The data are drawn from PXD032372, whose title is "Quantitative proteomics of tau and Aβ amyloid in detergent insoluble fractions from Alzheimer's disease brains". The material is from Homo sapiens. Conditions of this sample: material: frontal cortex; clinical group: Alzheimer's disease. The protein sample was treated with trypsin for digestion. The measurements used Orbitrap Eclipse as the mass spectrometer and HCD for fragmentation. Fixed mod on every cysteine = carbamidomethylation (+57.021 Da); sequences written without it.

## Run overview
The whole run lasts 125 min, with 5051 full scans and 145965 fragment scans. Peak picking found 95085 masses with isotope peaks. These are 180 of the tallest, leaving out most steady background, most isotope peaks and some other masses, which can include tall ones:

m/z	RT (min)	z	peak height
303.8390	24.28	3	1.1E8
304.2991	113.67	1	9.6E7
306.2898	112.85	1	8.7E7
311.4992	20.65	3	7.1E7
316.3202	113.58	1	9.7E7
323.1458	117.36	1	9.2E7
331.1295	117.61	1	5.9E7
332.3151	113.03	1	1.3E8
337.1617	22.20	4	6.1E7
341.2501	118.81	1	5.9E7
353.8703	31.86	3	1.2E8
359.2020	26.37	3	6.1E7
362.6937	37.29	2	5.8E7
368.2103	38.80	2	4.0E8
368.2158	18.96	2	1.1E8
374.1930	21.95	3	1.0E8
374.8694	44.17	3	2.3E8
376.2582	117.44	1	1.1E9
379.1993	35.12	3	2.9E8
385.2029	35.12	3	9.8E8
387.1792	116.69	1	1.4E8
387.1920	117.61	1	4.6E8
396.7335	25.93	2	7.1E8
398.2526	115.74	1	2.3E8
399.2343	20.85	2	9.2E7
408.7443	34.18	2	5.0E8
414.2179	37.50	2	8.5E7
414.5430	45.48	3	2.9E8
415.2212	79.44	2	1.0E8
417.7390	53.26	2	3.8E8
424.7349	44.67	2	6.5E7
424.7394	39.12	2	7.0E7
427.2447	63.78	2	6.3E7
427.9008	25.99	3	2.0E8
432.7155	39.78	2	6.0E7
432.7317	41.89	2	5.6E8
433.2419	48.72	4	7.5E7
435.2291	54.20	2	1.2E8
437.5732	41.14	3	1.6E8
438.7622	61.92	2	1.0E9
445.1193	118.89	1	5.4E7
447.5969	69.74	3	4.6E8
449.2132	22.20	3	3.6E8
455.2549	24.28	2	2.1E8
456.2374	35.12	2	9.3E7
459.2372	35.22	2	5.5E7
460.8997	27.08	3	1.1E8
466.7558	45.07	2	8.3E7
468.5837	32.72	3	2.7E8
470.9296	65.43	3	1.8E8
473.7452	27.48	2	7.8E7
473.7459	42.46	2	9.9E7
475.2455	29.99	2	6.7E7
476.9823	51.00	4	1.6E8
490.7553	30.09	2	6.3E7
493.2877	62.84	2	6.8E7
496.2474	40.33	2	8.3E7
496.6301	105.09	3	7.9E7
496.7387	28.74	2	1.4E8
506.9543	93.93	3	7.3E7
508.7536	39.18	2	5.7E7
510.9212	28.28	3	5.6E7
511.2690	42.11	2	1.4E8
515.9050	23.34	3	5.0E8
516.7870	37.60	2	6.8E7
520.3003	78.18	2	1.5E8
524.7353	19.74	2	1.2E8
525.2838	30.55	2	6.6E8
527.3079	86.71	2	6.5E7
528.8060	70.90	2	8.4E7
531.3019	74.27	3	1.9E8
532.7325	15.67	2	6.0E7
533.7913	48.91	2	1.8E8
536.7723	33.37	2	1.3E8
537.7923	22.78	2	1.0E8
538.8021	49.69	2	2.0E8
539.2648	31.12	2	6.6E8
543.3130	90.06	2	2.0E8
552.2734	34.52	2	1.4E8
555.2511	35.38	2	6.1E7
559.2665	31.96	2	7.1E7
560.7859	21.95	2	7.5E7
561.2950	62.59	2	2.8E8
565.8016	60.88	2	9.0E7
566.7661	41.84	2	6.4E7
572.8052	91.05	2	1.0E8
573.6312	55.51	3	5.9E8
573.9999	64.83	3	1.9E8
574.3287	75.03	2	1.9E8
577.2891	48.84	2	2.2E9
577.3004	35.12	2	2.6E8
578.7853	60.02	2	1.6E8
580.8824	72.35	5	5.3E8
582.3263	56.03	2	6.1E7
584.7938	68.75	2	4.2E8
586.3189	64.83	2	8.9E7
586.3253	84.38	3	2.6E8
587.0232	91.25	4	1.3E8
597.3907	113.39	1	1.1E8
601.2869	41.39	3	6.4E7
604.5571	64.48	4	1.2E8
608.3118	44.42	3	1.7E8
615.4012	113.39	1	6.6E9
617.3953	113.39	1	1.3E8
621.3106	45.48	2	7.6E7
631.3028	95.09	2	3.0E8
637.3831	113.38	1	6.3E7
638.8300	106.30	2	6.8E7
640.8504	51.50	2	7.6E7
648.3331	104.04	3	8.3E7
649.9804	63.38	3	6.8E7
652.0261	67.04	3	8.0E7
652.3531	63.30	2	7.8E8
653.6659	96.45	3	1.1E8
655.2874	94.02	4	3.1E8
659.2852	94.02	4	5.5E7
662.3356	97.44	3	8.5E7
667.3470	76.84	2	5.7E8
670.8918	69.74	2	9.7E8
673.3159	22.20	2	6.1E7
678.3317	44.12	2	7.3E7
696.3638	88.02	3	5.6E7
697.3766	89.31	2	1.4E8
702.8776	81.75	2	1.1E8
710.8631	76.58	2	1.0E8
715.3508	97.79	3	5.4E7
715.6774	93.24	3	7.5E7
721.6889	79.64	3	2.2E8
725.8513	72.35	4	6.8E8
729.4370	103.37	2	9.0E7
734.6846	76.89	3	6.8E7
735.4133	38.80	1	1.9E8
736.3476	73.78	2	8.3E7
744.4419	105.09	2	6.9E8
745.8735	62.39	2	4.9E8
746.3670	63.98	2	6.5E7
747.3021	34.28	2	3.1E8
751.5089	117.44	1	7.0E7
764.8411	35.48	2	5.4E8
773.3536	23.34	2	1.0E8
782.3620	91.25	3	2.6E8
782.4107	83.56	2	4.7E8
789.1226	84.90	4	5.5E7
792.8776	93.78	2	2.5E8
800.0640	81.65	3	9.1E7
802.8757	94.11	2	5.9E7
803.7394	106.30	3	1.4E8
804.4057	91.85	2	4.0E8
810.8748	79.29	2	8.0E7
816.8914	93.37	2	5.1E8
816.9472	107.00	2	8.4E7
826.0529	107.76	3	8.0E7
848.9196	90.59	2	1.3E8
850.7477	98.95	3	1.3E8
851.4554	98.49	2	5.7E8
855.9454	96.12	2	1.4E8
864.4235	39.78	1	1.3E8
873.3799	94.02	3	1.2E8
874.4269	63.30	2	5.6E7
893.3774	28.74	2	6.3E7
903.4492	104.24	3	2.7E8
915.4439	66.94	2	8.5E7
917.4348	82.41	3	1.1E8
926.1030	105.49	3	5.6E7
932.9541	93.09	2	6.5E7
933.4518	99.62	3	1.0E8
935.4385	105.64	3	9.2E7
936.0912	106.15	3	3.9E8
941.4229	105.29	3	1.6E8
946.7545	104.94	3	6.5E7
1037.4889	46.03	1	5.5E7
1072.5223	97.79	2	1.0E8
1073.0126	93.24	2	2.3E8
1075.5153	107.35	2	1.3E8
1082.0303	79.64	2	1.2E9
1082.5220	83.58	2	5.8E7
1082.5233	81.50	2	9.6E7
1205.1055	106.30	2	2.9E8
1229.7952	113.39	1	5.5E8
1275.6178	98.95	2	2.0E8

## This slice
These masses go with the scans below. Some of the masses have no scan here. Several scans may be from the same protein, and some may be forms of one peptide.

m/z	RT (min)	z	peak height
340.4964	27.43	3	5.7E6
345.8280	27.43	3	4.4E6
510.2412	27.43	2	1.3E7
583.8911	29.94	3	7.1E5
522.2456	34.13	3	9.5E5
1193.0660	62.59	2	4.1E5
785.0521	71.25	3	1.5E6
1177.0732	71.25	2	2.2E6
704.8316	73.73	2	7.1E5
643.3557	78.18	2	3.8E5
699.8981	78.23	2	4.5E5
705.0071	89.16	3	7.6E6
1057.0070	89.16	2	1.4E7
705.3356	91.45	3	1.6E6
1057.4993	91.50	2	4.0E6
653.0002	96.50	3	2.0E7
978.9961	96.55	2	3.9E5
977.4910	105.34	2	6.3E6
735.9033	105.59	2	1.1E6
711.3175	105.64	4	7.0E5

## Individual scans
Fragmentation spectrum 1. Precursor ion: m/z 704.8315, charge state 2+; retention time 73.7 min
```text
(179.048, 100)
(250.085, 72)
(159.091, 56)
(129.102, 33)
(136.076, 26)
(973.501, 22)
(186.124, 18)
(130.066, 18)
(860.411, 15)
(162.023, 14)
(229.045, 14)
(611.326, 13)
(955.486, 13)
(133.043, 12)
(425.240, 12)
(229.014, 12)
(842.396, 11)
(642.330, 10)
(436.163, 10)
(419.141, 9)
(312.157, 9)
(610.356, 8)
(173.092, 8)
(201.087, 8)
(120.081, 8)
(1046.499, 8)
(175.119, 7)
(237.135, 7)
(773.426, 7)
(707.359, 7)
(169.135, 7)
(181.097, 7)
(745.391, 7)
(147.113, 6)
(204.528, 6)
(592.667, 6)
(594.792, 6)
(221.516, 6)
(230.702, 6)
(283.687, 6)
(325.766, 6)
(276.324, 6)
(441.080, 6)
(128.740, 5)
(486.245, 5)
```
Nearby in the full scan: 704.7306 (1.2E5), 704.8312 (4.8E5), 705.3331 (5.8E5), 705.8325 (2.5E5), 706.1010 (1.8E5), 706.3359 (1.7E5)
Candidate: EAYGKPVDIWAC 0.99
From: Calcium/calmodulin-dependent protein kinase type II subunit beta (CAMK2B, Q13554)
Interpreted peaks:
```text
(179.048, 100) (y1)
(250.085, 72) (y2)
(159.091, 56) (W immonium)
(129.102, 33) (unknown)
(136.076, 26) (Y immonium)
(973.501, 22) (b9)
(186.124, 18) (int(GK))
(130.066, 18) (unknown)
(860.411, 15) (b8)
(162.023, 14) (unknown)
(229.045, 14) (unknown)
(611.326, 13) (unknown)
(955.486, 13) (b9-H2O)
(133.043, 12) (C(cam) immonium)
(425.240, 12) (int(PVDI))
(229.014, 12) (unknown)
(842.396, 11) (b8-H2O)
(642.330, 10) (unknown)
(436.163, 10) (y3)
(419.141, 9) (unknown)
(312.157, 9) (int(PVD))
(610.356, 8) (unknown)
(173.092, 8) (a2)
(201.087, 8) (b2)
(120.081, 8) (unknown)
(1046.499, 8) (unknown)
(175.119, 7) (unknown)
(237.135, 7) (unknown)
(773.426, 7) (unknown)
(707.359, 7) (unknown)
(169.135, 7) (unknown)
(181.097, 7) (unknown)
(745.391, 7) (b7)
(147.113, 6) (unknown)
(204.528, 6) (unknown)
(592.667, 6) (unknown)
(594.792, 6) (unknown)
(221.516, 6) (unknown)
(230.702, 6) (unknown)
(283.687, 6) (unknown)
(325.766, 6) (unknown)
(276.324, 6) (unknown)
(441.080, 6) (unknown)
(128.740, 5) (unknown)
(486.245, 5) (unknown)
```

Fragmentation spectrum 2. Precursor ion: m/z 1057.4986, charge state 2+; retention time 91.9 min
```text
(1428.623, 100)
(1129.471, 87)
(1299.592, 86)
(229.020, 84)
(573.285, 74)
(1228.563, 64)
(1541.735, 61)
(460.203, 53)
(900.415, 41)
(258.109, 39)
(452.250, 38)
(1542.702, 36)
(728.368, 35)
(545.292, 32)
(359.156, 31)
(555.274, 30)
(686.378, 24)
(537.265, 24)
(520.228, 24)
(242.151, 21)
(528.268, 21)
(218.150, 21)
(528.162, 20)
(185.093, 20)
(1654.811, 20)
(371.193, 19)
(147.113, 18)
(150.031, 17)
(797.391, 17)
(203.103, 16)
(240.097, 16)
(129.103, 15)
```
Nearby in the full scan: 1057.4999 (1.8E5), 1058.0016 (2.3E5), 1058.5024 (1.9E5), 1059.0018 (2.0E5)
Candidate: TTEQLIEAVNN[Deamidated]GDFEAYAK 0.95
From: Calcium/calmodulin-dependent protein kinase type II subunit beta (CAMK2B, Q13554)
Interpreted peaks:
```text
(1428.623, 100) (y13)
(1129.471, 87) (y10)
(1299.592, 86) (y12)
(229.020, 84) (unknown)
(573.285, 74) (b5)
(1228.563, 64) (y11)
(1541.735, 61) (y14)
(460.203, 53) (b4)
(900.415, 41) (y8)
(258.109, 39) (int(EQ))
(452.250, 38) (y4)
(1542.702, 36) (unknown)
(728.368, 35) (y6)
(545.292, 32) (a5)
(359.156, 31) (int(TEQ))
(555.274, 30) (b5-H2O)
(686.378, 24) (b6)
(537.265, 24) (unknown)
(520.228, 24) (unknown)
(242.151, 21) (int(QL))
(528.268, 21) (unknown)
(218.150, 21) (y2)
(528.162, 20) (unknown)
(185.093, 20) (b2-H2O)
(1654.811, 20) (y15)
(371.193, 19) (int(EQL))
(147.113, 18) (y1)
(150.031, 17) (unknown)
(797.391, 17) (b7-H2O)
(203.103, 16) (b2)
(240.097, 16) (int(EQ-H2O))
(129.103, 15) (y1-H2O)
```

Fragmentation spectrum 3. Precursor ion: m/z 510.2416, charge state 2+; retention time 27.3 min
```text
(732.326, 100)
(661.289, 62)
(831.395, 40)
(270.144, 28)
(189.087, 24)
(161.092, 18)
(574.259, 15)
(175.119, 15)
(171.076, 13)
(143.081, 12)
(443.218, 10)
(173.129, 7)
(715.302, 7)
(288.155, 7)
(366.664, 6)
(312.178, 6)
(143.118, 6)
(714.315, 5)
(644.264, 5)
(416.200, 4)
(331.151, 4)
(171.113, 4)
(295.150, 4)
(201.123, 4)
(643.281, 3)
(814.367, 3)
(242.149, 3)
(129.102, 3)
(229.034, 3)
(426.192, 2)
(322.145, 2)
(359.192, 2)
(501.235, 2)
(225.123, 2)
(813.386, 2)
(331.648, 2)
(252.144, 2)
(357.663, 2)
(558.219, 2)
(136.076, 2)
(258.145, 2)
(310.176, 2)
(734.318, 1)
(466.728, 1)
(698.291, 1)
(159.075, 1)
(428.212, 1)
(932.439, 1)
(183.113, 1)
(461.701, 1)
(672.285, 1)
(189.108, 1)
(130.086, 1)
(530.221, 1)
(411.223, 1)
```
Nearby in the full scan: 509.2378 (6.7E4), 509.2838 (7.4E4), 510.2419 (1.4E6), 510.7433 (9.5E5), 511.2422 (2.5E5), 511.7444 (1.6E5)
Candidate: STVASMMHR 0.99
From: Calcium/calmodulin-dependent protein kinase type II subunit beta (CAMK2B, Q13554) (or a close relative)
Interpreted peaks:
```text
(732.326, 100) (y6)
(661.289, 62) (y5)
(831.395, 40) (y7)
(270.144, 28) (b3-H2O)
(189.087, 24) (b2)
(161.092, 18) (a2)
(574.259, 15) (y4)
(175.119, 15) (y1)
(171.076, 13) (b2-H2O)
(143.081, 12) (unknown)
(443.218, 10) (y3)
(173.129, 7) (int(TV-CO))
(715.302, 7) (y6-NH3)
(288.155, 7) (b3)
(366.664, 6) (y6++)
(312.178, 6) (y2)
(143.118, 6) (int(VA-CO))
(714.315, 5) (y6-H2O)
(644.264, 5) (y5-NH3)
(416.200, 4) (y7++)
(331.151, 4) (y5++)
(171.113, 4) (int(VA))
(295.150, 4) (y2-NH3)
(201.123, 4) (int(TV))
(643.281, 3) (y5-H2O)
(814.367, 3) (y7-NH3)
(242.149, 3) (unknown)
(129.102, 3) (unknown)
(229.034, 3) (unknown)
(426.192, 2) (y3-NH3)
(322.145, 2) (y5-H2O++)
(359.192, 2) (b4)
(501.235, 2) (parent-H2O++)
(225.123, 2) (unknown)
(813.386, 2) (y7-H2O)
(331.648, 2) (unknown)
(252.144, 2) (unknown)
(357.663, 2) (y6-H2O++)
(558.219, 2) (unknown)
(136.076, 2) (unknown)
(258.145, 2) (int(VAS))
(310.176, 2) (unknown)
(734.318, 1) (unknown)
(466.728, 1) (y8++)
(698.291, 1) (unknown)
(159.075, 1) (int(AS))
(428.212, 1) (b5-H2O)
(932.439, 1) (y8)
(183.113, 1) (int(TV-H2O))
(461.701, 1) (unknown)
(672.285, 1) (unknown)
(189.108, 1) (unknown)
(130.086, 1) (unknown)
(530.221, 1) (unknown)
(411.223, 1) (unknown)
```

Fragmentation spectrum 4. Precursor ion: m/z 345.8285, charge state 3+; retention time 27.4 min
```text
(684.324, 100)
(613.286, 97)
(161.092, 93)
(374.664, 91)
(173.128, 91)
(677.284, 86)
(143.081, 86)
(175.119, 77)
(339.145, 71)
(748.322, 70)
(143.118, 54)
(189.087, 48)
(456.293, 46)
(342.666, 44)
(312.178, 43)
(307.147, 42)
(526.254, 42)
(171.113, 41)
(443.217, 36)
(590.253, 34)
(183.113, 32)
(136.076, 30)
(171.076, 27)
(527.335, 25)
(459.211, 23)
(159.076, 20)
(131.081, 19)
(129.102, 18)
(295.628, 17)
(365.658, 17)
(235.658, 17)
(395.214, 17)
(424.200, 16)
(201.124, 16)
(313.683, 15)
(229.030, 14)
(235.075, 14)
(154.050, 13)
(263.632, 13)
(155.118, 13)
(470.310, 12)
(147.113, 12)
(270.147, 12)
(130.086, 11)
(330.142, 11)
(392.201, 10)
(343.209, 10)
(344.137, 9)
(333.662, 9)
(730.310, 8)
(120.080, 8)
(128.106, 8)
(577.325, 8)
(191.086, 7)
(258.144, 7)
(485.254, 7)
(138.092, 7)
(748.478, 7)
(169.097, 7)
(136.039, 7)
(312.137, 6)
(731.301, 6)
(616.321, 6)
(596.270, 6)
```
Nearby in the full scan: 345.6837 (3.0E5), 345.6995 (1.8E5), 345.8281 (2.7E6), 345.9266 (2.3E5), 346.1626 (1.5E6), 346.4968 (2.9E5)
Compared with scan 3, this peptide measures about 16.00 Da heavier. Recurring here: scan 3's b2, y1, y2 and y3. Shifted by that mass, divided by the ion's charge: scan 3's y4 to 590.253, y5 to 677.284, y5++ to 339.145, y6 to 748.322, y6++ to 374.664.
Candidate: STVASM[Oxidation]MHR 0.60 / STVASMM[Oxidation]HR 0.35
The peaks do not settle the modification site.
From: Calcium/calmodulin-dependent protein kinase type II subunit beta (CAMK2B, Q13554) (or a close relative)
Interpreted peaks under the best match:
```text
(684.324, 100) (y6-CH4SO)
(613.286, 97) (y5-CH4SO)
(161.092, 93) (a2)
(374.664, 91) (y6++)
(173.128, 91) (int(TV-CO))
(677.284, 86) (y5)
(143.081, 86) (unknown)
(175.119, 77) (y1)
(339.145, 71) (y5++)
(748.322, 70) (y6)
(143.118, 54) (int(VA-CO))
(189.087, 48) (b2)
(456.293, 46) (unknown)
(342.666, 44) (y6-CH4SO++)
(312.178, 43) (y2)
(307.147, 42) (y5-CH4SO++)
(526.254, 42) (y4-CH4SO)
(171.113, 41) (int(VA))
(443.217, 36) (y3)
(590.253, 34) (y4)
(183.113, 32) (int(TV-H2O))
(136.076, 30) (unknown)
(171.076, 27) (b2-H2O)
(527.335, 25) (unknown)
(459.211, 23) (unknown)
(159.076, 20) (int(AS))
(131.081, 19) (int(AS-CO))
(129.102, 18) (unknown)
(295.628, 17) (y4++)
(365.658, 17) (y6-H2O++)
(235.658, 17) (unknown)
(395.214, 17) (unknown)
(424.200, 16) (y7++)
(201.124, 16) (int(TV))
(313.683, 15) (unknown)
(229.030, 14) (unknown)
(235.075, 14) (int(SM[Oxidation]))
(154.050, 13) (unknown)
(263.632, 13) (y4-CH4SO++)
(155.118, 13) (unknown)
(470.310, 12) (unknown)
(147.113, 12) (unknown)
(270.147, 12) (b3-H2O)
(130.086, 11) (unknown)
(330.142, 11) (y5-H2O++)
(392.201, 10) (y7-CH4SO++)
(343.209, 10) (unknown)
(344.137, 9) (unknown)
(333.662, 9) (unknown)
(730.310, 8) (y6-H2O)
(120.080, 8) (unknown)
(128.106, 8) (unknown)
(577.325, 8) (unknown)
(191.086, 7) (unknown)
(258.144, 7) (int(VAS))
(485.254, 7) (unknown)
(138.092, 7) (unknown)
(748.478, 7) (unknown)
(169.097, 7) (unknown)
(136.039, 7) (unknown)
(312.137, 6) (unknown)
(731.301, 6) (y6-NH3)
(616.321, 6) (unknown)
(596.270, 6) (unknown)
```

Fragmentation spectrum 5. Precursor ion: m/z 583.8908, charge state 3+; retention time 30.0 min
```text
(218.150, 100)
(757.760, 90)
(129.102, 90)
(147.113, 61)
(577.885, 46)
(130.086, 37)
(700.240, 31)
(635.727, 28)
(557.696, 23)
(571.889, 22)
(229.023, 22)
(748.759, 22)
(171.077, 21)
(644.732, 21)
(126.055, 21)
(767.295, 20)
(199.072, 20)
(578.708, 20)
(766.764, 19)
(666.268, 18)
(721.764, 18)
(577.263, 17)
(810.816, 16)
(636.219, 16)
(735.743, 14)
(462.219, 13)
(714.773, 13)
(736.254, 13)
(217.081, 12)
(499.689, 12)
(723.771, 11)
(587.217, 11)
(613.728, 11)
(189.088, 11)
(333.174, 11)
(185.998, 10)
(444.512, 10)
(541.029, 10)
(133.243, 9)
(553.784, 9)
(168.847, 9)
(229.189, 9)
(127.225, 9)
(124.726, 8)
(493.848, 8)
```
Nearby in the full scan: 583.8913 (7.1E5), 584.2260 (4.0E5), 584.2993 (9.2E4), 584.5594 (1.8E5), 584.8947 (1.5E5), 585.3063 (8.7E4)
Candidate: ESSDSANTTIEDEDAK with a calcium ion in place of two protons (+37.947 Da) (unlocalised) 0.90
From: Calcium/calmodulin-dependent protein kinase type II subunit beta (CAMK2B, Q13554)
Interpreted peaks:
```text
(218.150, 100) (y2)
(757.760, 90) (unknown)
(129.102, 90) (y1-H2O)
(147.113, 61) (y1)
(577.885, 46) (parent-H2O+++)
(130.086, 37) (y1-NH3)
(700.240, 31) (unknown)
(635.727, 28) (unknown)
(557.696, 23) (unknown)
(571.889, 22) (unknown)
(229.023, 22) (unknown)
(748.759, 22) (unknown)
(171.077, 21) (unknown)
(644.732, 21) (unknown)
(126.055, 21) (unknown)
(767.295, 20) (y14++)
(199.072, 20) (b2-H2O)
(578.708, 20) (y10-NH3++)
(766.764, 19) (unknown)
(666.268, 18) (y12++)
(721.764, 18) (unknown)
(577.263, 17) (unknown)
(810.816, 16) (y15++)
(636.219, 16) (unknown)
(735.743, 14) (unknown)
(462.219, 13) (y4)
(714.773, 13) (y13-H2O++)
(736.254, 13) (unknown)
(217.081, 12) (b2)
(499.689, 12) (unknown)
(723.771, 11) (y13++)
(587.217, 11) (unknown)
(613.728, 11) (unknown)
(189.088, 11) (a2)
(333.174, 11) (y3)
(185.998, 10) (unknown)
(444.512, 10) (unknown)
(541.029, 10) (unknown)
(133.243, 9) (unknown)
(553.784, 9) (unknown)
(168.847, 9) (unknown)
(229.189, 9) (unknown)
(127.225, 9) (unknown)
(124.726, 8) (unknown)
(493.848, 8) (unknown)
```

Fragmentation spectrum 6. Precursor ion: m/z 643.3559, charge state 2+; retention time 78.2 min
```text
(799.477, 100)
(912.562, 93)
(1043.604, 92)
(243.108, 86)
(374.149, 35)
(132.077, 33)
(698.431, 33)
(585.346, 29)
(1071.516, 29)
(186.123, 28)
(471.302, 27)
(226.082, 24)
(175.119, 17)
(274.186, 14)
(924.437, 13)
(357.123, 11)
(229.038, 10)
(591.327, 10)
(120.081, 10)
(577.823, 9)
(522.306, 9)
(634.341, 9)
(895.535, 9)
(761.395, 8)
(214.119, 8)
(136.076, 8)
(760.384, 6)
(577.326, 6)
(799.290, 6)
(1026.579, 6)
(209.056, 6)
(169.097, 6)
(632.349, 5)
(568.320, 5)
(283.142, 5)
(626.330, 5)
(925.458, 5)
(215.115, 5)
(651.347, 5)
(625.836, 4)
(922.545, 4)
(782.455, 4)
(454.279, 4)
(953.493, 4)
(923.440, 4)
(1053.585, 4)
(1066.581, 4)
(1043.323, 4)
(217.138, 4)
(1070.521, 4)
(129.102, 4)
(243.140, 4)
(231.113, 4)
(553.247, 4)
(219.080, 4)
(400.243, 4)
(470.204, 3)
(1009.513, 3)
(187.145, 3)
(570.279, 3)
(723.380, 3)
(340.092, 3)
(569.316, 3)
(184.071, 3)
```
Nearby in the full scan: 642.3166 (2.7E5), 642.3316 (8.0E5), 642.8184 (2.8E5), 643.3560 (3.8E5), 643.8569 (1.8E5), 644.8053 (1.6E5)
Candidate: NQMLTINPAKR 0.99
From: Calcium/calmodulin-dependent protein kinase type II subunit beta (CAMK2B, Q13554) (or a close relative)
Interpreted peaks:
```text
(799.477, 100) (y7)
(912.562, 93) (y8)
(1043.604, 92) (y9)
(243.108, 86) (b2)
(374.149, 35) (b3)
(132.077, 33) (unknown)
(698.431, 33) (y6)
(585.346, 29) (y5)
(1071.516, 29) (unknown)
(186.123, 28) (unknown)
(471.302, 27) (y4)
(226.082, 24) (b2-NH3)
(175.119, 17) (y1)
(274.186, 14) (unknown)
(924.437, 13) (unknown)
(357.123, 11) (b3-NH3)
(229.038, 10) (unknown)
(591.327, 10) (unknown)
(120.081, 10) (unknown)
(577.823, 9) (y10-NH3++)
(522.306, 9) (y9++)
(634.341, 9) (unknown)
(895.535, 9) (y8-NH3)
(761.395, 8) (unknown)
(214.119, 8) (unknown)
(136.076, 8) (unknown)
(760.384, 6) (unknown)
(577.326, 6) (y10-H2O++)
(799.290, 6) (unknown)
(1026.579, 6) (y9-NH3)
(209.056, 6) (unknown)
(169.097, 6) (int(PA))
(632.349, 5) (unknown)
(568.320, 5) (y5-NH3)
(283.142, 5) (int(NPA))
(626.330, 5) (unknown)
(925.458, 5) (unknown)
(215.115, 5) (a2)
(651.347, 5) (unknown)
(625.836, 4) (unknown)
(922.545, 4) (unknown)
(782.455, 4) (y7-NH3)
(454.279, 4) (y4-NH3)
(953.493, 4) (unknown)
(923.440, 4) (unknown)
(1053.585, 4) (unknown)
(1066.581, 4) (unknown)
(1043.323, 4) (unknown)
(217.138, 4) (unknown)
(1070.521, 4) (unknown)
(129.102, 4) (unknown)
(243.140, 4) (unknown)
(231.113, 4) (unknown)
(553.247, 4) (unknown)
(219.080, 4) (unknown)
(400.243, 4) (y7++)
(470.204, 3) (b4-NH3)
(1009.513, 3) (unknown)
(187.145, 3) (unknown)
(570.279, 3) (unknown)
(723.380, 3) (unknown)
(340.092, 3) (unknown)
(569.316, 3) (unknown)
(184.071, 3) (unknown)
```

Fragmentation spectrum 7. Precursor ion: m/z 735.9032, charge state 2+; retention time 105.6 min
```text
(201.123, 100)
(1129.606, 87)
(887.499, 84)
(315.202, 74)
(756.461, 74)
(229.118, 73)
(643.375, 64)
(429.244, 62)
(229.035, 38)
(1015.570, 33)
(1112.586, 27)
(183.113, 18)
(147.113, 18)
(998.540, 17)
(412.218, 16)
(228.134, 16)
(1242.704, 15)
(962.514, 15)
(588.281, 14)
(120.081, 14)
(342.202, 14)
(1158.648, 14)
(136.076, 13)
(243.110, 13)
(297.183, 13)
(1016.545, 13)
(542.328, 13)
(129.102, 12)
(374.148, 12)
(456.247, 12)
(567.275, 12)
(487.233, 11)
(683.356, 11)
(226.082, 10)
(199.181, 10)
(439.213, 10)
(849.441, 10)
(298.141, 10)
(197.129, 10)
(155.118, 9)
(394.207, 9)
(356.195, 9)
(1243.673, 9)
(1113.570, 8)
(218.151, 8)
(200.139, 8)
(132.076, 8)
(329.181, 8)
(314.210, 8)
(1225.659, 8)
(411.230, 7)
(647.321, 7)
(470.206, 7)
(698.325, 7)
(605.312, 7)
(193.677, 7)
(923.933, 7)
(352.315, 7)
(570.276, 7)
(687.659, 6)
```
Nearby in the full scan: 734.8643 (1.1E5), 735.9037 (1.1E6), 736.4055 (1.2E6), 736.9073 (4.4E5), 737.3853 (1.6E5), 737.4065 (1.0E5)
Candidate: N[Deamidated]LINQMLTINPAK 0.90
From: Calcium/calmodulin-dependent protein kinase type II subunit beta (CAMK2B, Q13554) (or a close relative)
Interpreted peaks:
```text
(201.123, 100) (a2)
(1129.606, 87) (y10)
(887.499, 84) (y8)
(315.202, 74) (y3)
(756.461, 74) (y7)
(229.118, 73) (b2)
(643.375, 64) (y6)
(429.244, 62) (y4)
(229.035, 38) (unknown)
(1015.570, 33) (y9)
(1112.586, 27) (y10-NH3)
(183.113, 18) (unknown)
(147.113, 18) (y1)
(998.540, 17) (y9-NH3)
(412.218, 16) (y4-NH3)
(228.134, 16) (int(IN))
(1242.704, 15) (y11)
(962.514, 15) (unknown)
(588.281, 14) (unknown)
(120.081, 14) (unknown)
(342.202, 14) (b3)
(1158.648, 14) (unknown)
(136.076, 13) (unknown)
(243.110, 13) (int(NQ))
(297.183, 13) (unknown)
(1016.545, 13) (unknown)
(542.328, 13) (y5)
(129.102, 12) (y1-H2O)
(374.148, 12) (int(NQM))
(456.247, 12) (b4)
(567.275, 12) (b5-NH3)
(487.233, 11) (int(INQM))
(683.356, 11) (unknown)
(226.082, 10) (unknown)
(199.181, 10) (unknown)
(439.213, 10) (b4-NH3)
(849.441, 10) (unknown)
(298.141, 10) (unknown)
(197.129, 10) (unknown)
(155.118, 9) (unknown)
(394.207, 9) (unknown)
(356.195, 9) (int(INQ))
(1243.673, 9) (unknown)
(1113.570, 8) (unknown)
(218.151, 8) (y2)
(200.139, 8) (y2-H2O)
(132.076, 8) (unknown)
(329.181, 8) (int(TIN))
(314.210, 8) (a3)
(1225.659, 8) (y11-NH3)
(411.230, 7) (unknown)
(647.321, 7) (unknown)
(470.206, 7) (unknown)
(698.325, 7) (b6-NH3)
(605.312, 7) (unknown)
(193.677, 7) (unknown)
(923.933, 7) (unknown)
(352.315, 7) (unknown)
(570.276, 7) (unknown)
(687.659, 6) (unknown)
```

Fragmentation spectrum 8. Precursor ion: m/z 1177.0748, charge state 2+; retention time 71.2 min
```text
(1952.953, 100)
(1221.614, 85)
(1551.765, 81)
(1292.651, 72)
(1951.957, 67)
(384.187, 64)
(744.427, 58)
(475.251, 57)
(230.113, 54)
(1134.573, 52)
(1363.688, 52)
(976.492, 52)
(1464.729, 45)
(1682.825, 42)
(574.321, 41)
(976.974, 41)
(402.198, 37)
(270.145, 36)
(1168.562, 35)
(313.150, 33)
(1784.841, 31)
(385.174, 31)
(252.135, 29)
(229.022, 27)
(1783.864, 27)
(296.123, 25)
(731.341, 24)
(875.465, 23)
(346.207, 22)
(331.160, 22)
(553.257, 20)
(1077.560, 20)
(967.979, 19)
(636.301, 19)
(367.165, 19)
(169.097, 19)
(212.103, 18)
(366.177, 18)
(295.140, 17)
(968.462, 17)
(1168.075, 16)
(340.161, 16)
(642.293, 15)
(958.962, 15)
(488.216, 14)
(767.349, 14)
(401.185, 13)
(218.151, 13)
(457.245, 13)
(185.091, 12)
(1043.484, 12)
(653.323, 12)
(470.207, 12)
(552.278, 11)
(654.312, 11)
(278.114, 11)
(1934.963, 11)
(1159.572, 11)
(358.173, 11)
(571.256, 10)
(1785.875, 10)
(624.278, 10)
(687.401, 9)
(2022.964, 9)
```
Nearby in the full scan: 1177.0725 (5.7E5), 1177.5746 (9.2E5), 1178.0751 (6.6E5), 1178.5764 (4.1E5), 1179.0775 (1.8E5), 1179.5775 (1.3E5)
Candidate: QTTAPATMSTAASGTTMGLVEQAK 0.99
From: Calcium/calmodulin-dependent protein kinase type II subunit beta (CAMK2B, Q13554)
Interpreted peaks:
```text
(1952.953, 100) (y20 isotope)
(1221.614, 85) (y12)
(1551.765, 81) (y16)
(1292.651, 72) (y13)
(1951.957, 67) (y20)
(384.187, 64) (b4-H2O)
(744.427, 58) (y7)
(475.251, 57) (y4)
(230.113, 54) (b2)
(1134.573, 52) (y11)
(1363.688, 52) (y14)
(976.492, 52) (y20++)
(1464.729, 45) (y15)
(1682.825, 42) (y17)
(574.321, 41) (y5)
(976.974, 41) (unknown)
(402.198, 37) (b4)
(270.145, 36) (int(TAP))
(1168.562, 35) (parent-NH3++)
(313.150, 33) (b3-H2O)
(1784.841, 31) (unknown)
(385.174, 31) (b4-NH3)
(252.135, 29) (int(TAP-H2O))
(229.022, 27) (unknown)
(1783.864, 27) (y18)
(296.123, 25) (unknown)
(731.341, 24) (unknown)
(875.465, 23) (y8)
(346.207, 22) (y3)
(331.160, 22) (b3)
(553.257, 20) (b6-NH3)
(1077.560, 20) (y10)
(967.979, 19) (y20-NH3++)
(636.301, 19) (unknown)
(367.165, 19) (unknown)
(169.097, 19) (int(AP))
(212.103, 18) (b2-H2O)
(366.177, 18) (unknown)
(295.140, 17) (unknown)
(968.462, 17) (unknown)
(1168.075, 16) (parent-H2O++)
(340.161, 16) (unknown)
(642.293, 15) (unknown)
(958.962, 15) (unknown)
(488.216, 14) (int(PATMS))
(767.349, 14) (unknown)
(401.185, 13) (int(PATM))
(218.151, 13) (y2)
(457.245, 13) (y4-H2O)
(185.091, 12) (unknown)
(1043.484, 12) (b11-H2O)
(653.323, 12) (b7-H2O)
(470.207, 12) (unknown)
(552.278, 11) (b6-H2O)
(654.312, 11) (b7-NH3)
(278.114, 11) (unknown)
(1934.963, 11) (unknown)
(1159.572, 11) (unknown)
(358.173, 11) (unknown)
(571.256, 10) (unknown)
(1785.875, 10) (unknown)
(624.278, 10) (unknown)
(687.401, 9) (y6)
(2022.964, 9) (y21)
```

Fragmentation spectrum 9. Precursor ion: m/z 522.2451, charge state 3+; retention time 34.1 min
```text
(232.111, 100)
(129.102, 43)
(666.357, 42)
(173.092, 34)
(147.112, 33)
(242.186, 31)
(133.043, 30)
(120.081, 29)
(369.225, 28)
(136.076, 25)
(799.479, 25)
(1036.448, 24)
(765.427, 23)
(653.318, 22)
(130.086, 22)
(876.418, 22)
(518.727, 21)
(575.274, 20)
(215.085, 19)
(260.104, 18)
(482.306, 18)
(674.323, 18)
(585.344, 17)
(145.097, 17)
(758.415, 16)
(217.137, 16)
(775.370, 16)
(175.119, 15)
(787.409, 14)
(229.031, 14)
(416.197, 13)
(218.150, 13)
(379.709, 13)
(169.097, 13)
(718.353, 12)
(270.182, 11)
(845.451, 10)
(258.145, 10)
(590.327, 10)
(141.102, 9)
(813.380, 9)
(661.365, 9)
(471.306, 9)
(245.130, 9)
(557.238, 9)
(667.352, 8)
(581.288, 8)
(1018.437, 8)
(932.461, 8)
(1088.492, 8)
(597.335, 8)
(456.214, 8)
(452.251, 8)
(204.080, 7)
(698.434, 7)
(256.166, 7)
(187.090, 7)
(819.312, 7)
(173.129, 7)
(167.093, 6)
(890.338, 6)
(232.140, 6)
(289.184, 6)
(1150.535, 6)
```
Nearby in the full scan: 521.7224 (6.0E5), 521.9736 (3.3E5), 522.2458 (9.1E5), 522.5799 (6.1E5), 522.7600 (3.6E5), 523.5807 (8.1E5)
Candidate: CVK[Formyl]LCTGHEYAAK 0.90
From: Calcium/calmodulin-dependent protein kinase type II subunit beta (CAMK2B, Q13554)
Interpreted peaks:
```text
(232.111, 100) (a2)
(129.102, 43) (y1-H2O)
(666.357, 42) (unknown)
(173.092, 34) (unknown)
(147.112, 33) (y1)
(242.186, 31) (int(K[Formyl]L-CO))
(133.043, 30) (a1)
(120.081, 29) (unknown)
(369.225, 28) (unknown)
(136.076, 25) (Y immonium)
(799.479, 25) (unknown)
(1036.448, 24) (y9)
(765.427, 23) (unknown)
(653.318, 22) (y11++)
(130.086, 22) (y1-NH3)
(876.418, 22) (y8)
(518.727, 21) (y9++)
(575.274, 20) (y10++)
(215.085, 19) (unknown)
(260.104, 18) (b2)
(482.306, 18) (unknown)
(674.323, 18) (unknown)
(585.344, 17) (unknown)
(145.097, 17) (y3++)
(758.415, 16) (unknown)
(217.137, 16) (unknown)
(775.370, 16) (y7)
(175.119, 15) (unknown)
(787.409, 14) (unknown)
(229.031, 14) (unknown)
(416.197, 13) (b3)
(218.150, 13) (y2)
(379.709, 13) (unknown)
(169.097, 13) (unknown)
(718.353, 12) (y6)
(270.182, 11) (int(K[Formyl]L))
(845.451, 10) (unknown)
(258.145, 10) (unknown)
(590.327, 10) (unknown)
(141.102, 9) (unknown)
(813.380, 9) (unknown)
(661.365, 9) (unknown)
(471.306, 9) (unknown)
(245.130, 9) (unknown)
(557.238, 9) (b9++)
(667.352, 8) (unknown)
(581.288, 8) (y5)
(1018.437, 8) (y9-H2O)
(932.461, 8) (unknown)
(1088.492, 8) (unknown)
(597.335, 8) (unknown)
(456.214, 8) (unknown)
(452.251, 8) (y4)
(204.080, 7) (unknown)
(698.434, 7) (unknown)
(256.166, 7) (int(VK[Formyl]))
(187.090, 7) (unknown)
(819.312, 7) (unknown)
(173.129, 7) (unknown)
(167.093, 6) (unknown)
(890.338, 6) (unknown)
(232.140, 6) (unknown)
(289.184, 6) (y3)
(1150.535, 6) (unknown)
```

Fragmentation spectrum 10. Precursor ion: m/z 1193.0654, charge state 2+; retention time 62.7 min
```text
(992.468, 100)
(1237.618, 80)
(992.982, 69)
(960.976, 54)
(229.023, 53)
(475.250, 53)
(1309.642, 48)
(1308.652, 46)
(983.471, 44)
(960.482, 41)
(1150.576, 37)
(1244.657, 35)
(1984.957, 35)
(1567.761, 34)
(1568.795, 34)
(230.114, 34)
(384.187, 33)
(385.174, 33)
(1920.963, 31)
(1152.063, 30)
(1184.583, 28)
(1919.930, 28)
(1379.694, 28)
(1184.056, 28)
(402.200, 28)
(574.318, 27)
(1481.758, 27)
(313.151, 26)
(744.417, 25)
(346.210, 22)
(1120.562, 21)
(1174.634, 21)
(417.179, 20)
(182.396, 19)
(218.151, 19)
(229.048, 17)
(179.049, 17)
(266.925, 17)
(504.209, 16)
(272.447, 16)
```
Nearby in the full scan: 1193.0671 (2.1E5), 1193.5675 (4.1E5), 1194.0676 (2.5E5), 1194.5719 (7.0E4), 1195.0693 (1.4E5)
Against scan 8, the neutral mass is about 31.98 Da heavier. Shared peaks include scan 8's b2, b4, y2, y3, y4, y5 and y7. Shifted by that mass, divided by the ion's charge: scan 8's y20++ to 992.468.
Candidate: QTTAPATM[Oxidation]STAASGTTM[Oxidation]GLVEQAK 0.99
From: Calcium/calmodulin-dependent protein kinase type II subunit beta (CAMK2B, Q13554)
Interpreted peaks:
```text
(992.468, 100) (y20++)
(1237.618, 80) (y12)
(992.982, 69) (unknown)
(960.976, 54) (y20-CH4SO++ isotope)
(229.023, 53) (unknown)
(475.250, 53) (y4)
(1309.642, 48) (unknown)
(1308.652, 46) (y13)
(983.471, 44) (y20-H2O++)
(960.482, 41) (y20-CH4SO++)
(1150.576, 37) (y11)
(1244.657, 35) (y13-CH4SO)
(1984.957, 35) (unknown)
(1567.761, 34) (y16)
(1568.795, 34) (unknown)
(230.114, 34) (b2)
(384.187, 33) (b4-H2O)
(385.174, 33) (b4-NH3)
(1920.963, 31) (unknown)
(1152.063, 30) (unknown)
(1184.583, 28) (unknown)
(1919.930, 28) (unknown)
(1379.694, 28) (y14)
(1184.056, 28) (parent-H2O++)
(402.200, 28) (b4)
(574.318, 27) (y5)
(1481.758, 27) (unknown)
(313.151, 26) (b3-H2O)
(744.417, 25) (y7)
(346.210, 22) (y3)
(1120.562, 21) (unknown)
(1174.634, 21) (unknown)
(417.179, 20) (int(PATM[Oxidation]))
(182.396, 19) (unknown)
(218.151, 19) (y2)
(229.048, 17) (unknown)
(179.049, 17) (unknown)
(266.925, 17) (unknown)
(504.209, 16) (unknown)
(272.447, 16) (unknown)
```

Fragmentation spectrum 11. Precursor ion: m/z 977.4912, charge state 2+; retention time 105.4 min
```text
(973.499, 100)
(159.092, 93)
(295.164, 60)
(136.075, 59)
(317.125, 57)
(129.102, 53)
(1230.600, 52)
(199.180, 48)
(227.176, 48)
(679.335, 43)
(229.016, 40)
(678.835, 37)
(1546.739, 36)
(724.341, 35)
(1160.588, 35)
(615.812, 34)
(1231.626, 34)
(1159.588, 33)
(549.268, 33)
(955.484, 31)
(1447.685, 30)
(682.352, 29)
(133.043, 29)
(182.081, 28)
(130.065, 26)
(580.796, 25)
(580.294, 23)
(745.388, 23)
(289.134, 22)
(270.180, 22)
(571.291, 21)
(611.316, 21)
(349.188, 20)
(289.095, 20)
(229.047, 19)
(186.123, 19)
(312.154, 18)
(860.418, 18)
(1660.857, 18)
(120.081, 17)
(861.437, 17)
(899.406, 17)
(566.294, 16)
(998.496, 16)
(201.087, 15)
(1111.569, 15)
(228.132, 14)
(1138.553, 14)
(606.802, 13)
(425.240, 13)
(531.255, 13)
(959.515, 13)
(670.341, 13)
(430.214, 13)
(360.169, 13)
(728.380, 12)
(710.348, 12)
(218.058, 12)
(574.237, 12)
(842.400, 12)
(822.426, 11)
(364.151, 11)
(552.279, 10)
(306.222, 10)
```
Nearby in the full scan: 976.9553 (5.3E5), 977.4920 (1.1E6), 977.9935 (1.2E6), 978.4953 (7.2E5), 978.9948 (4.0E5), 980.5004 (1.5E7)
Against scan 1, this peptide measures about 545.32 Da heavier. Shared peaks include scan 1's b2, b7, b8 and b9.
Candidate: EAYGKPVDIWACGVILY 0.99
From: Calcium/calmodulin-dependent protein kinase type II subunit beta (CAMK2B, Q13554)
Interpreted peaks:
```text
(973.499, 100) (b9)
(159.092, 93) (W immonium)
(295.164, 60) (y2)
(136.075, 59) (Y immonium)
(317.125, 57) (unknown)
(129.102, 53) (unknown)
(1230.600, 52) (unknown)
(199.180, 48) (int(IL-CO))
(227.176, 48) (int(IL))
(679.335, 43) (unknown)
(229.016, 40) (unknown)
(678.835, 37) (unknown)
(1546.739, 36) (b14)
(724.341, 35) (b13++)
(1160.588, 35) (b10 isotope)
(615.812, 34) (b11++)
(1231.626, 34) (unknown)
(1159.588, 33) (b10)
(549.268, 33) (b5)
(955.484, 31) (b9-H2O)
(1447.685, 30) (b13)
(682.352, 29) (unknown)
(133.043, 29) (C(cam) immonium)
(182.081, 28) (y1)
(130.065, 26) (unknown)
(580.796, 25) (b10++ isotope)
(580.294, 23) (b10++)
(745.388, 23) (b7)
(289.134, 22) (unknown)
(270.180, 22) (int(GVI))
(571.291, 21) (b10-H2O++)
(611.316, 21) (int(PVDIW))
(349.188, 20) (int(YGK))
(289.095, 20) (int(ACG))
(229.047, 19) (unknown)
(186.123, 19) (int(GK))
(312.154, 18) (int(PVD))
(860.418, 18) (b8)
(1660.857, 18) (unknown)
(120.081, 17) (unknown)
(861.437, 17) (unknown)
(899.406, 17) (unknown)
(566.294, 16) (unknown)
(998.496, 16) (unknown)
(201.087, 15) (b2)
(1111.569, 15) (unknown)
(228.132, 14) (unknown)
(1138.553, 14) (unknown)
(606.802, 13) (b11-H2O++)
(425.240, 13) (int(PVDI))
(531.255, 13) (b5-H2O)
(959.515, 13) (unknown)
(670.341, 13) (unknown)
(430.214, 13) (int(CGVI))
(360.169, 13) (unknown)
(728.380, 12) (unknown)
(710.348, 12) (unknown)
(218.058, 12) (int(CG))
(574.237, 12) (unknown)
(842.400, 12) (b8-H2O)
(822.426, 11) (unknown)
(364.151, 11) (b3)
(552.279, 10) (unknown)
(306.222, 10) (unknown)
```

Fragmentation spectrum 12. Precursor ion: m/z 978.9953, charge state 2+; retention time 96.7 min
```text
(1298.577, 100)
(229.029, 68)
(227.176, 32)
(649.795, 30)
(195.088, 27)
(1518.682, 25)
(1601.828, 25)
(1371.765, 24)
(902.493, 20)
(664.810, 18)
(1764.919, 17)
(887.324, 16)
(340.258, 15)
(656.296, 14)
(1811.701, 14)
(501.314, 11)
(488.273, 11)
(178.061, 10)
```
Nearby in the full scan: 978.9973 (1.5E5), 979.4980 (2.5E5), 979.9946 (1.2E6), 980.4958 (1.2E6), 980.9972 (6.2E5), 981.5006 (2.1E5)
Candidate: ILLVGYPPFWDEDQHK 0.90
From: Calcium/calmodulin-dependent protein kinase type II subunit beta (CAMK2B, Q13554) (or a close relative)
Interpreted peaks:
```text
(1298.577, 100) (y10)
(229.029, 68) (unknown)
(227.176, 32) (b2)
(649.795, 30) (y10++)
(195.088, 27) (unknown)
(1518.682, 25) (y12)
(1601.828, 25) (unknown)
(1371.765, 24) (unknown)
(902.493, 20) (unknown)
(664.810, 18) (unknown)
(1764.919, 17) (unknown)
(887.324, 16) (unknown)
(340.258, 15) (b3)
(656.296, 14) (y5)
(1811.701, 14) (unknown)
(501.314, 11) (unknown)
(488.273, 11) (unknown)
(178.061, 10) (unknown)
```

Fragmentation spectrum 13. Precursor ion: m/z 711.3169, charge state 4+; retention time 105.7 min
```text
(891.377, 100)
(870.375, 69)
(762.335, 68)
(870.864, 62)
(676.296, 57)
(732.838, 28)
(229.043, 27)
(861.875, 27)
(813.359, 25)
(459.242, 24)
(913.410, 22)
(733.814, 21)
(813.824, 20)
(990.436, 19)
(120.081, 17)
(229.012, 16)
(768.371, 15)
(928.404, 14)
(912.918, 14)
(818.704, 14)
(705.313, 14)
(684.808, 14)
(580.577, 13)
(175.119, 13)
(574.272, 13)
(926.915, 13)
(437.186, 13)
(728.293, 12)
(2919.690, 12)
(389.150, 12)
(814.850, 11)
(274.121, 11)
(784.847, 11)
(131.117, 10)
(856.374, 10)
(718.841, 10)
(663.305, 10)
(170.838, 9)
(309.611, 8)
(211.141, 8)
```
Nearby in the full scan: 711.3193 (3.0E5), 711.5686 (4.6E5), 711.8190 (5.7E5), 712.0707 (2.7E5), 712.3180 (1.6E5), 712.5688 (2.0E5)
Candidate: ICDPGLTSFEPEALGNLVEGMDFHR plus a calcium ion in place of two protons (+37.947 Da), site not determined 0.40
From: Calcium/calmodulin-dependent protein kinase type II subunit beta (CAMK2B, Q13554), if the peptide is right
Interpreted peaks:
```text
(891.377, 100) (y7)
(870.375, 69) (unknown)
(762.335, 68) (y6)
(870.864, 62) (unknown)
(676.296, 57) (unknown)
(732.838, 28) (unknown)
(229.043, 27) (unknown)
(861.875, 27) (y15++)
(813.359, 25) (y14++)
(459.242, 24) (y3)
(913.410, 22) (unknown)
(733.814, 21) (unknown)
(813.824, 20) (unknown)
(990.436, 19) (y8)
(120.081, 17) (F immonium)
(229.012, 16) (unknown)
(768.371, 15) (unknown)
(928.404, 14) (unknown)
(912.918, 14) (unknown)
(818.704, 14) (y22+++)
(705.313, 14) (y5)
(684.808, 14) (unknown)
(580.577, 13) (unknown)
(175.119, 13) (y1)
(574.272, 13) (y4)
(926.915, 13) (unknown)
(437.186, 13) (y7-H2O++)
(728.293, 12) (unknown)
(2919.690, 12) (unknown)
(389.150, 12) (b3)
(814.850, 11) (unknown)
(274.121, 11) (b2)
(784.847, 11) (unknown)
(131.117, 10) (unknown)
(856.374, 10) (unknown)
(718.841, 10) (unknown)
(663.305, 10) (unknown)
(170.838, 9) (unknown)
(309.611, 8) (unknown)
(211.141, 8) (unknown)
```

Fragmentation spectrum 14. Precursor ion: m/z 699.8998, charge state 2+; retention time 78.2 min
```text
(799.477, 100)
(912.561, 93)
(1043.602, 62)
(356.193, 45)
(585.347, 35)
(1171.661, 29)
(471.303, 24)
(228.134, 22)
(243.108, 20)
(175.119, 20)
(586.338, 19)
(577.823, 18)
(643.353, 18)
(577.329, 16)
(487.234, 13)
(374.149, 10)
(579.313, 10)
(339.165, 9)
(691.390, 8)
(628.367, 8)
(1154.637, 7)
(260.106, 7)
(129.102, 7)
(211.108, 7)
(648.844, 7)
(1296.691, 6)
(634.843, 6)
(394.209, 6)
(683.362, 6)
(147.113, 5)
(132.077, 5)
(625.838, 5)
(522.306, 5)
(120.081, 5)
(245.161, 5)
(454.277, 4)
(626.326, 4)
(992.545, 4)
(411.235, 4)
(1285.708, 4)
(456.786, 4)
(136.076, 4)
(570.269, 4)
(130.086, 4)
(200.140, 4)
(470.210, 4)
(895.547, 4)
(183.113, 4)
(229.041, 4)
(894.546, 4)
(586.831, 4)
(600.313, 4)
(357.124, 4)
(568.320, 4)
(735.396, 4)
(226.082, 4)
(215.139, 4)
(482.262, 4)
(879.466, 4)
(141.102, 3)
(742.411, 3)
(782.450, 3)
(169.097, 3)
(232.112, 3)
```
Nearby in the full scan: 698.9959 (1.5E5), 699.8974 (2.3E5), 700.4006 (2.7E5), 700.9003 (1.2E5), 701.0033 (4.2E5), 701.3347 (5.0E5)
Relative to scan 6, the neutral mass is about 113.09 Da heavier. The peaks in common include scan 6's y1, y4, y5, y7, y8, y9 and y9++. Moved by the same mass, divided by the ion's charge: scan 6's b2 to 356.193 (b3 here), b3 to 487.234 (b4 here), y7++ to 456.786 (y8++ here).
Candidate: INQMLTINPAKR 0.99
From: Calcium/calmodulin-dependent protein kinase type II subunit beta (CAMK2B, Q13554) (or a close relative)
Interpreted peaks:
```text
(799.477, 100) (y7)
(912.561, 93) (y8)
(1043.602, 62) (y9)
(356.193, 45) (b3)
(585.347, 35) (y5)
(1171.661, 29) (y10)
(471.303, 24) (y4)
(228.134, 22) (b2)
(243.108, 20) (int(NQ))
(175.119, 20) (y1)
(586.338, 19) (y10++)
(577.823, 18) (y10-NH3++)
(643.353, 18) (y11++)
(577.329, 16) (y10-H2O++)
(487.234, 13) (b4)
(374.149, 10) (int(NQM))
(579.313, 10) (unknown)
(339.165, 9) (b3-NH3)
(691.390, 8) (parent-NH3++)
(628.367, 8) (unknown)
(1154.637, 7) (y10-NH3)
(260.106, 7) (int(QM))
(129.102, 7) (unknown)
(211.108, 7) (b2-NH3)
(648.844, 7) (unknown)
(1296.691, 6) (unknown)
(634.843, 6) (y11-NH3++)
(394.209, 6) (unknown)
(683.362, 6) (b6-H2O)
(147.113, 5) (unknown)
(132.077, 5) (unknown)
(625.838, 5) (unknown)
(522.306, 5) (y9++)
(120.081, 5) (unknown)
(245.161, 5) (unknown)
(454.277, 4) (y4-NH3)
(626.326, 4) (unknown)
(992.545, 4) (unknown)
(411.235, 4) (int(NPAK))
(1285.708, 4) (y11)
(456.786, 4) (y8++)
(136.076, 4) (unknown)
(570.269, 4) (unknown)
(130.086, 4) (unknown)
(200.140, 4) (a2)
(470.210, 4) (b4-NH3)
(895.547, 4) (y8-H2O isotope)
(183.113, 4) (unknown)
(229.041, 4) (unknown)
(894.546, 4) (y8-H2O)
(586.831, 4) (unknown)
(600.313, 4) (b5)
(357.124, 4) (unknown)
(568.320, 4) (y5-NH3)
(735.396, 4) (unknown)
(226.082, 4) (unknown)
(215.139, 4) (int(LT))
(482.262, 4) (unknown)
(879.466, 4) (unknown)
(141.102, 3) (int(PA-CO))
(742.411, 3) (unknown)
(782.450, 3) (y7-NH3)
(169.097, 3) (int(PA))
(232.112, 3) (int(QM-CO))
```

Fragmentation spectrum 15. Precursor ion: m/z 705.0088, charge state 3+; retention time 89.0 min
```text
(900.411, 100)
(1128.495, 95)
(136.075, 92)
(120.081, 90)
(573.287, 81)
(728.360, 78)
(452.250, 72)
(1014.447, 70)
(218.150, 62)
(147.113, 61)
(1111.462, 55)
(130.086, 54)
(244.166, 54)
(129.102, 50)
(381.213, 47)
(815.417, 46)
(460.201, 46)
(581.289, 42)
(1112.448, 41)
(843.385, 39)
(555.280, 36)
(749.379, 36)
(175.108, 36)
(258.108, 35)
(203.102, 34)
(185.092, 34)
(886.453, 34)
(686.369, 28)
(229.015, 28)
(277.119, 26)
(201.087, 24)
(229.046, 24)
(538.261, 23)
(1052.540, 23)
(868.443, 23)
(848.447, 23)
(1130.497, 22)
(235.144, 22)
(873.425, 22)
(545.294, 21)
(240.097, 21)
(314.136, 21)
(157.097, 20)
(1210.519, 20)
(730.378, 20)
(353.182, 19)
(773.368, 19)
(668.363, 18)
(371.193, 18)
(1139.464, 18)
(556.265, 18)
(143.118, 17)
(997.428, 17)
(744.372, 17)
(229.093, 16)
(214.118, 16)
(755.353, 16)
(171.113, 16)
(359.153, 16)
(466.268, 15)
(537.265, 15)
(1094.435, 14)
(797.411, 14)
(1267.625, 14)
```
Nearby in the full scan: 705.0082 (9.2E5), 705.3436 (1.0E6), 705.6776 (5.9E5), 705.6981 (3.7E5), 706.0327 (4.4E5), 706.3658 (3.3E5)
Relative to scan 2, this peptide measures about 0.98 Da lighter. Shared peaks include that scan's b4, b5, b6, y1, y2, y4, y6 and y8. Moved by the same mass: that scan's y10 to 1128.495.
Candidate: TTEQLIEAVNNGDFEAYAK 0.99
From: Calcium/calmodulin-dependent protein kinase type II subunit beta (CAMK2B, Q13554)
Interpreted peaks:
```text
(900.411, 100) (y8)
(1128.495, 95) (y10)
(136.075, 92) (Y immonium)
(120.081, 90) (F immonium)
(573.287, 81) (b5)
(728.360, 78) (y6)
(452.250, 72) (y4)
(1014.447, 70) (y9)
(218.150, 62) (y2)
(147.113, 61) (y1)
(1111.462, 55) (y10-NH3)
(130.086, 54) (y1-NH3)
(244.166, 54) (unknown)
(129.102, 50) (y1-H2O)
(381.213, 47) (y3)
(815.417, 46) (b7)
(460.201, 46) (b4)
(581.289, 42) (y5)
(1112.448, 41) (unknown)
(843.385, 39) (y7)
(555.280, 36) (b5-H2O)
(749.379, 36) (unknown)
(175.108, 36) (a2)
(258.108, 35) (int(EQ))
(203.102, 34) (b2)
(185.092, 34) (b2-H2O)
(886.453, 34) (b8)
(686.369, 28) (b6)
(229.015, 28) (unknown)
(277.119, 26) (int(FE))
(201.087, 24) (int(EA))
(229.046, 24) (unknown)
(538.261, 23) (unknown)
(1052.540, 23) (unknown)
(868.443, 23) (b8-H2O)
(848.447, 23) (unknown)
(1130.497, 22) (unknown)
(235.144, 22) (unknown)
(873.425, 22) (unknown)
(545.294, 21) (a5)
(240.097, 21) (int(EQ-H2O))
(314.136, 21) (b3-H2O)
(157.097, 20) (unknown)
(1210.519, 20) (unknown)
(730.378, 20) (unknown)
(353.182, 19) (int(EQL-H2O))
(773.368, 19) (unknown)
(668.363, 18) (b6-H2O)
(371.193, 18) (int(EQL))
(1139.464, 18) (unknown)
(556.265, 18) (b5-NH3)
(143.118, 17) (int(AV-CO))
(997.428, 17) (y9-NH3)
(744.372, 17) (unknown)
(229.093, 16) (int(NN))
(214.118, 16) (int(VN))
(755.353, 16) (unknown)
(171.113, 16) (int(AV))
(359.153, 16) (int(TEQ))
(466.268, 15) (unknown)
(537.265, 15) (unknown)
(1094.435, 14) (unknown)
(797.411, 14) (b7-H2O)
(1267.625, 14) (unknown)
```
Likely also present: DKITGQSLGYGFVNYIDPK, 3+, precursor 705.70. Ions: y2 244.166, y6 749.379, y7 848.447, y9 1052.540, b12 1267.625

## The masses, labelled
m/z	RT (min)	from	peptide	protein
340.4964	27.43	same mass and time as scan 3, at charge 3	STVASMMHR	CAMK2B (or a close relative)
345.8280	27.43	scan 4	STVASM[Oxidation]MHR (site uncertain)	CAMK2B (or a close relative)
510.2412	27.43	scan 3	STVASMMHR	CAMK2B (or a close relative)
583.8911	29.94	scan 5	ESSDSANTTIEDEDAK with a calcium ion in place of two protons (+37.947 Da); the site is not settled	CAMK2B
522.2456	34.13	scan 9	CVK[Formyl]LCTGHEYAAK	CAMK2B
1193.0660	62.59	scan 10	QTTAPATM[Oxidation]STAASGTTM[Oxidation]GLVEQAK	CAMK2B
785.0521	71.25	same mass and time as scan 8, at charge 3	QTTAPATMSTAASGTTMGLVEQAK	CAMK2B
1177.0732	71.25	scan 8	QTTAPATMSTAASGTTMGLVEQAK	CAMK2B
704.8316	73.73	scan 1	EAYGKPVDIWAC	CAMK2B
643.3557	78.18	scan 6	NQMLTINPAKR	CAMK2B (or a close relative)
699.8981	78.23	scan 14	INQMLTINPAKR	CAMK2B (or a close relative)
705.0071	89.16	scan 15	TTEQLIEAVNNGDFEAYAK	CAMK2B
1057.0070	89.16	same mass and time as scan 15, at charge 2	TTEQLIEAVNNGDFEAYAK	CAMK2B
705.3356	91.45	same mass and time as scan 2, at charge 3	TTEQLIEAVNN[Deamidated]GDFEAYAK	CAMK2B
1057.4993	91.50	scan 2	TTEQLIEAVNN[Deamidated]GDFEAYAK	CAMK2B
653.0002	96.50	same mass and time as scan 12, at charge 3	ILLVGYPPFWDEDQHK	CAMK2B (or a close relative)
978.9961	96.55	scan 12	ILLVGYPPFWDEDQHK	CAMK2B (or a close relative)
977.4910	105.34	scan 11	EAYGKPVDIWACGVILY	CAMK2B
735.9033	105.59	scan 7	N[Deamidated]LINQMLTINPAK	CAMK2B (or a close relative)
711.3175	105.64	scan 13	ICDPGLTSFEPEALGNLVEGMDFHR and a calcium ion in place of two protons (+37.947 Da), position not fixed by the fragments (only a guess)	CAMK2B, if the peptide is right

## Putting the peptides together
- Scans 1, 2, 3, 4, 5, 6, 7, 8, 9, 10, 11, 12, 14 and 15: 11 peptides of Calcium/calmodulin-dependent protein kinase type II subunit beta (CAMK2B, Q13554). These scans cover residues 31-43, 189-221, 247-260, 276-284, 319-342, 393-408 and 541-559 of its 666 residues. 5 of the peptides could also come from a close relative. Scan 13 may belong here too.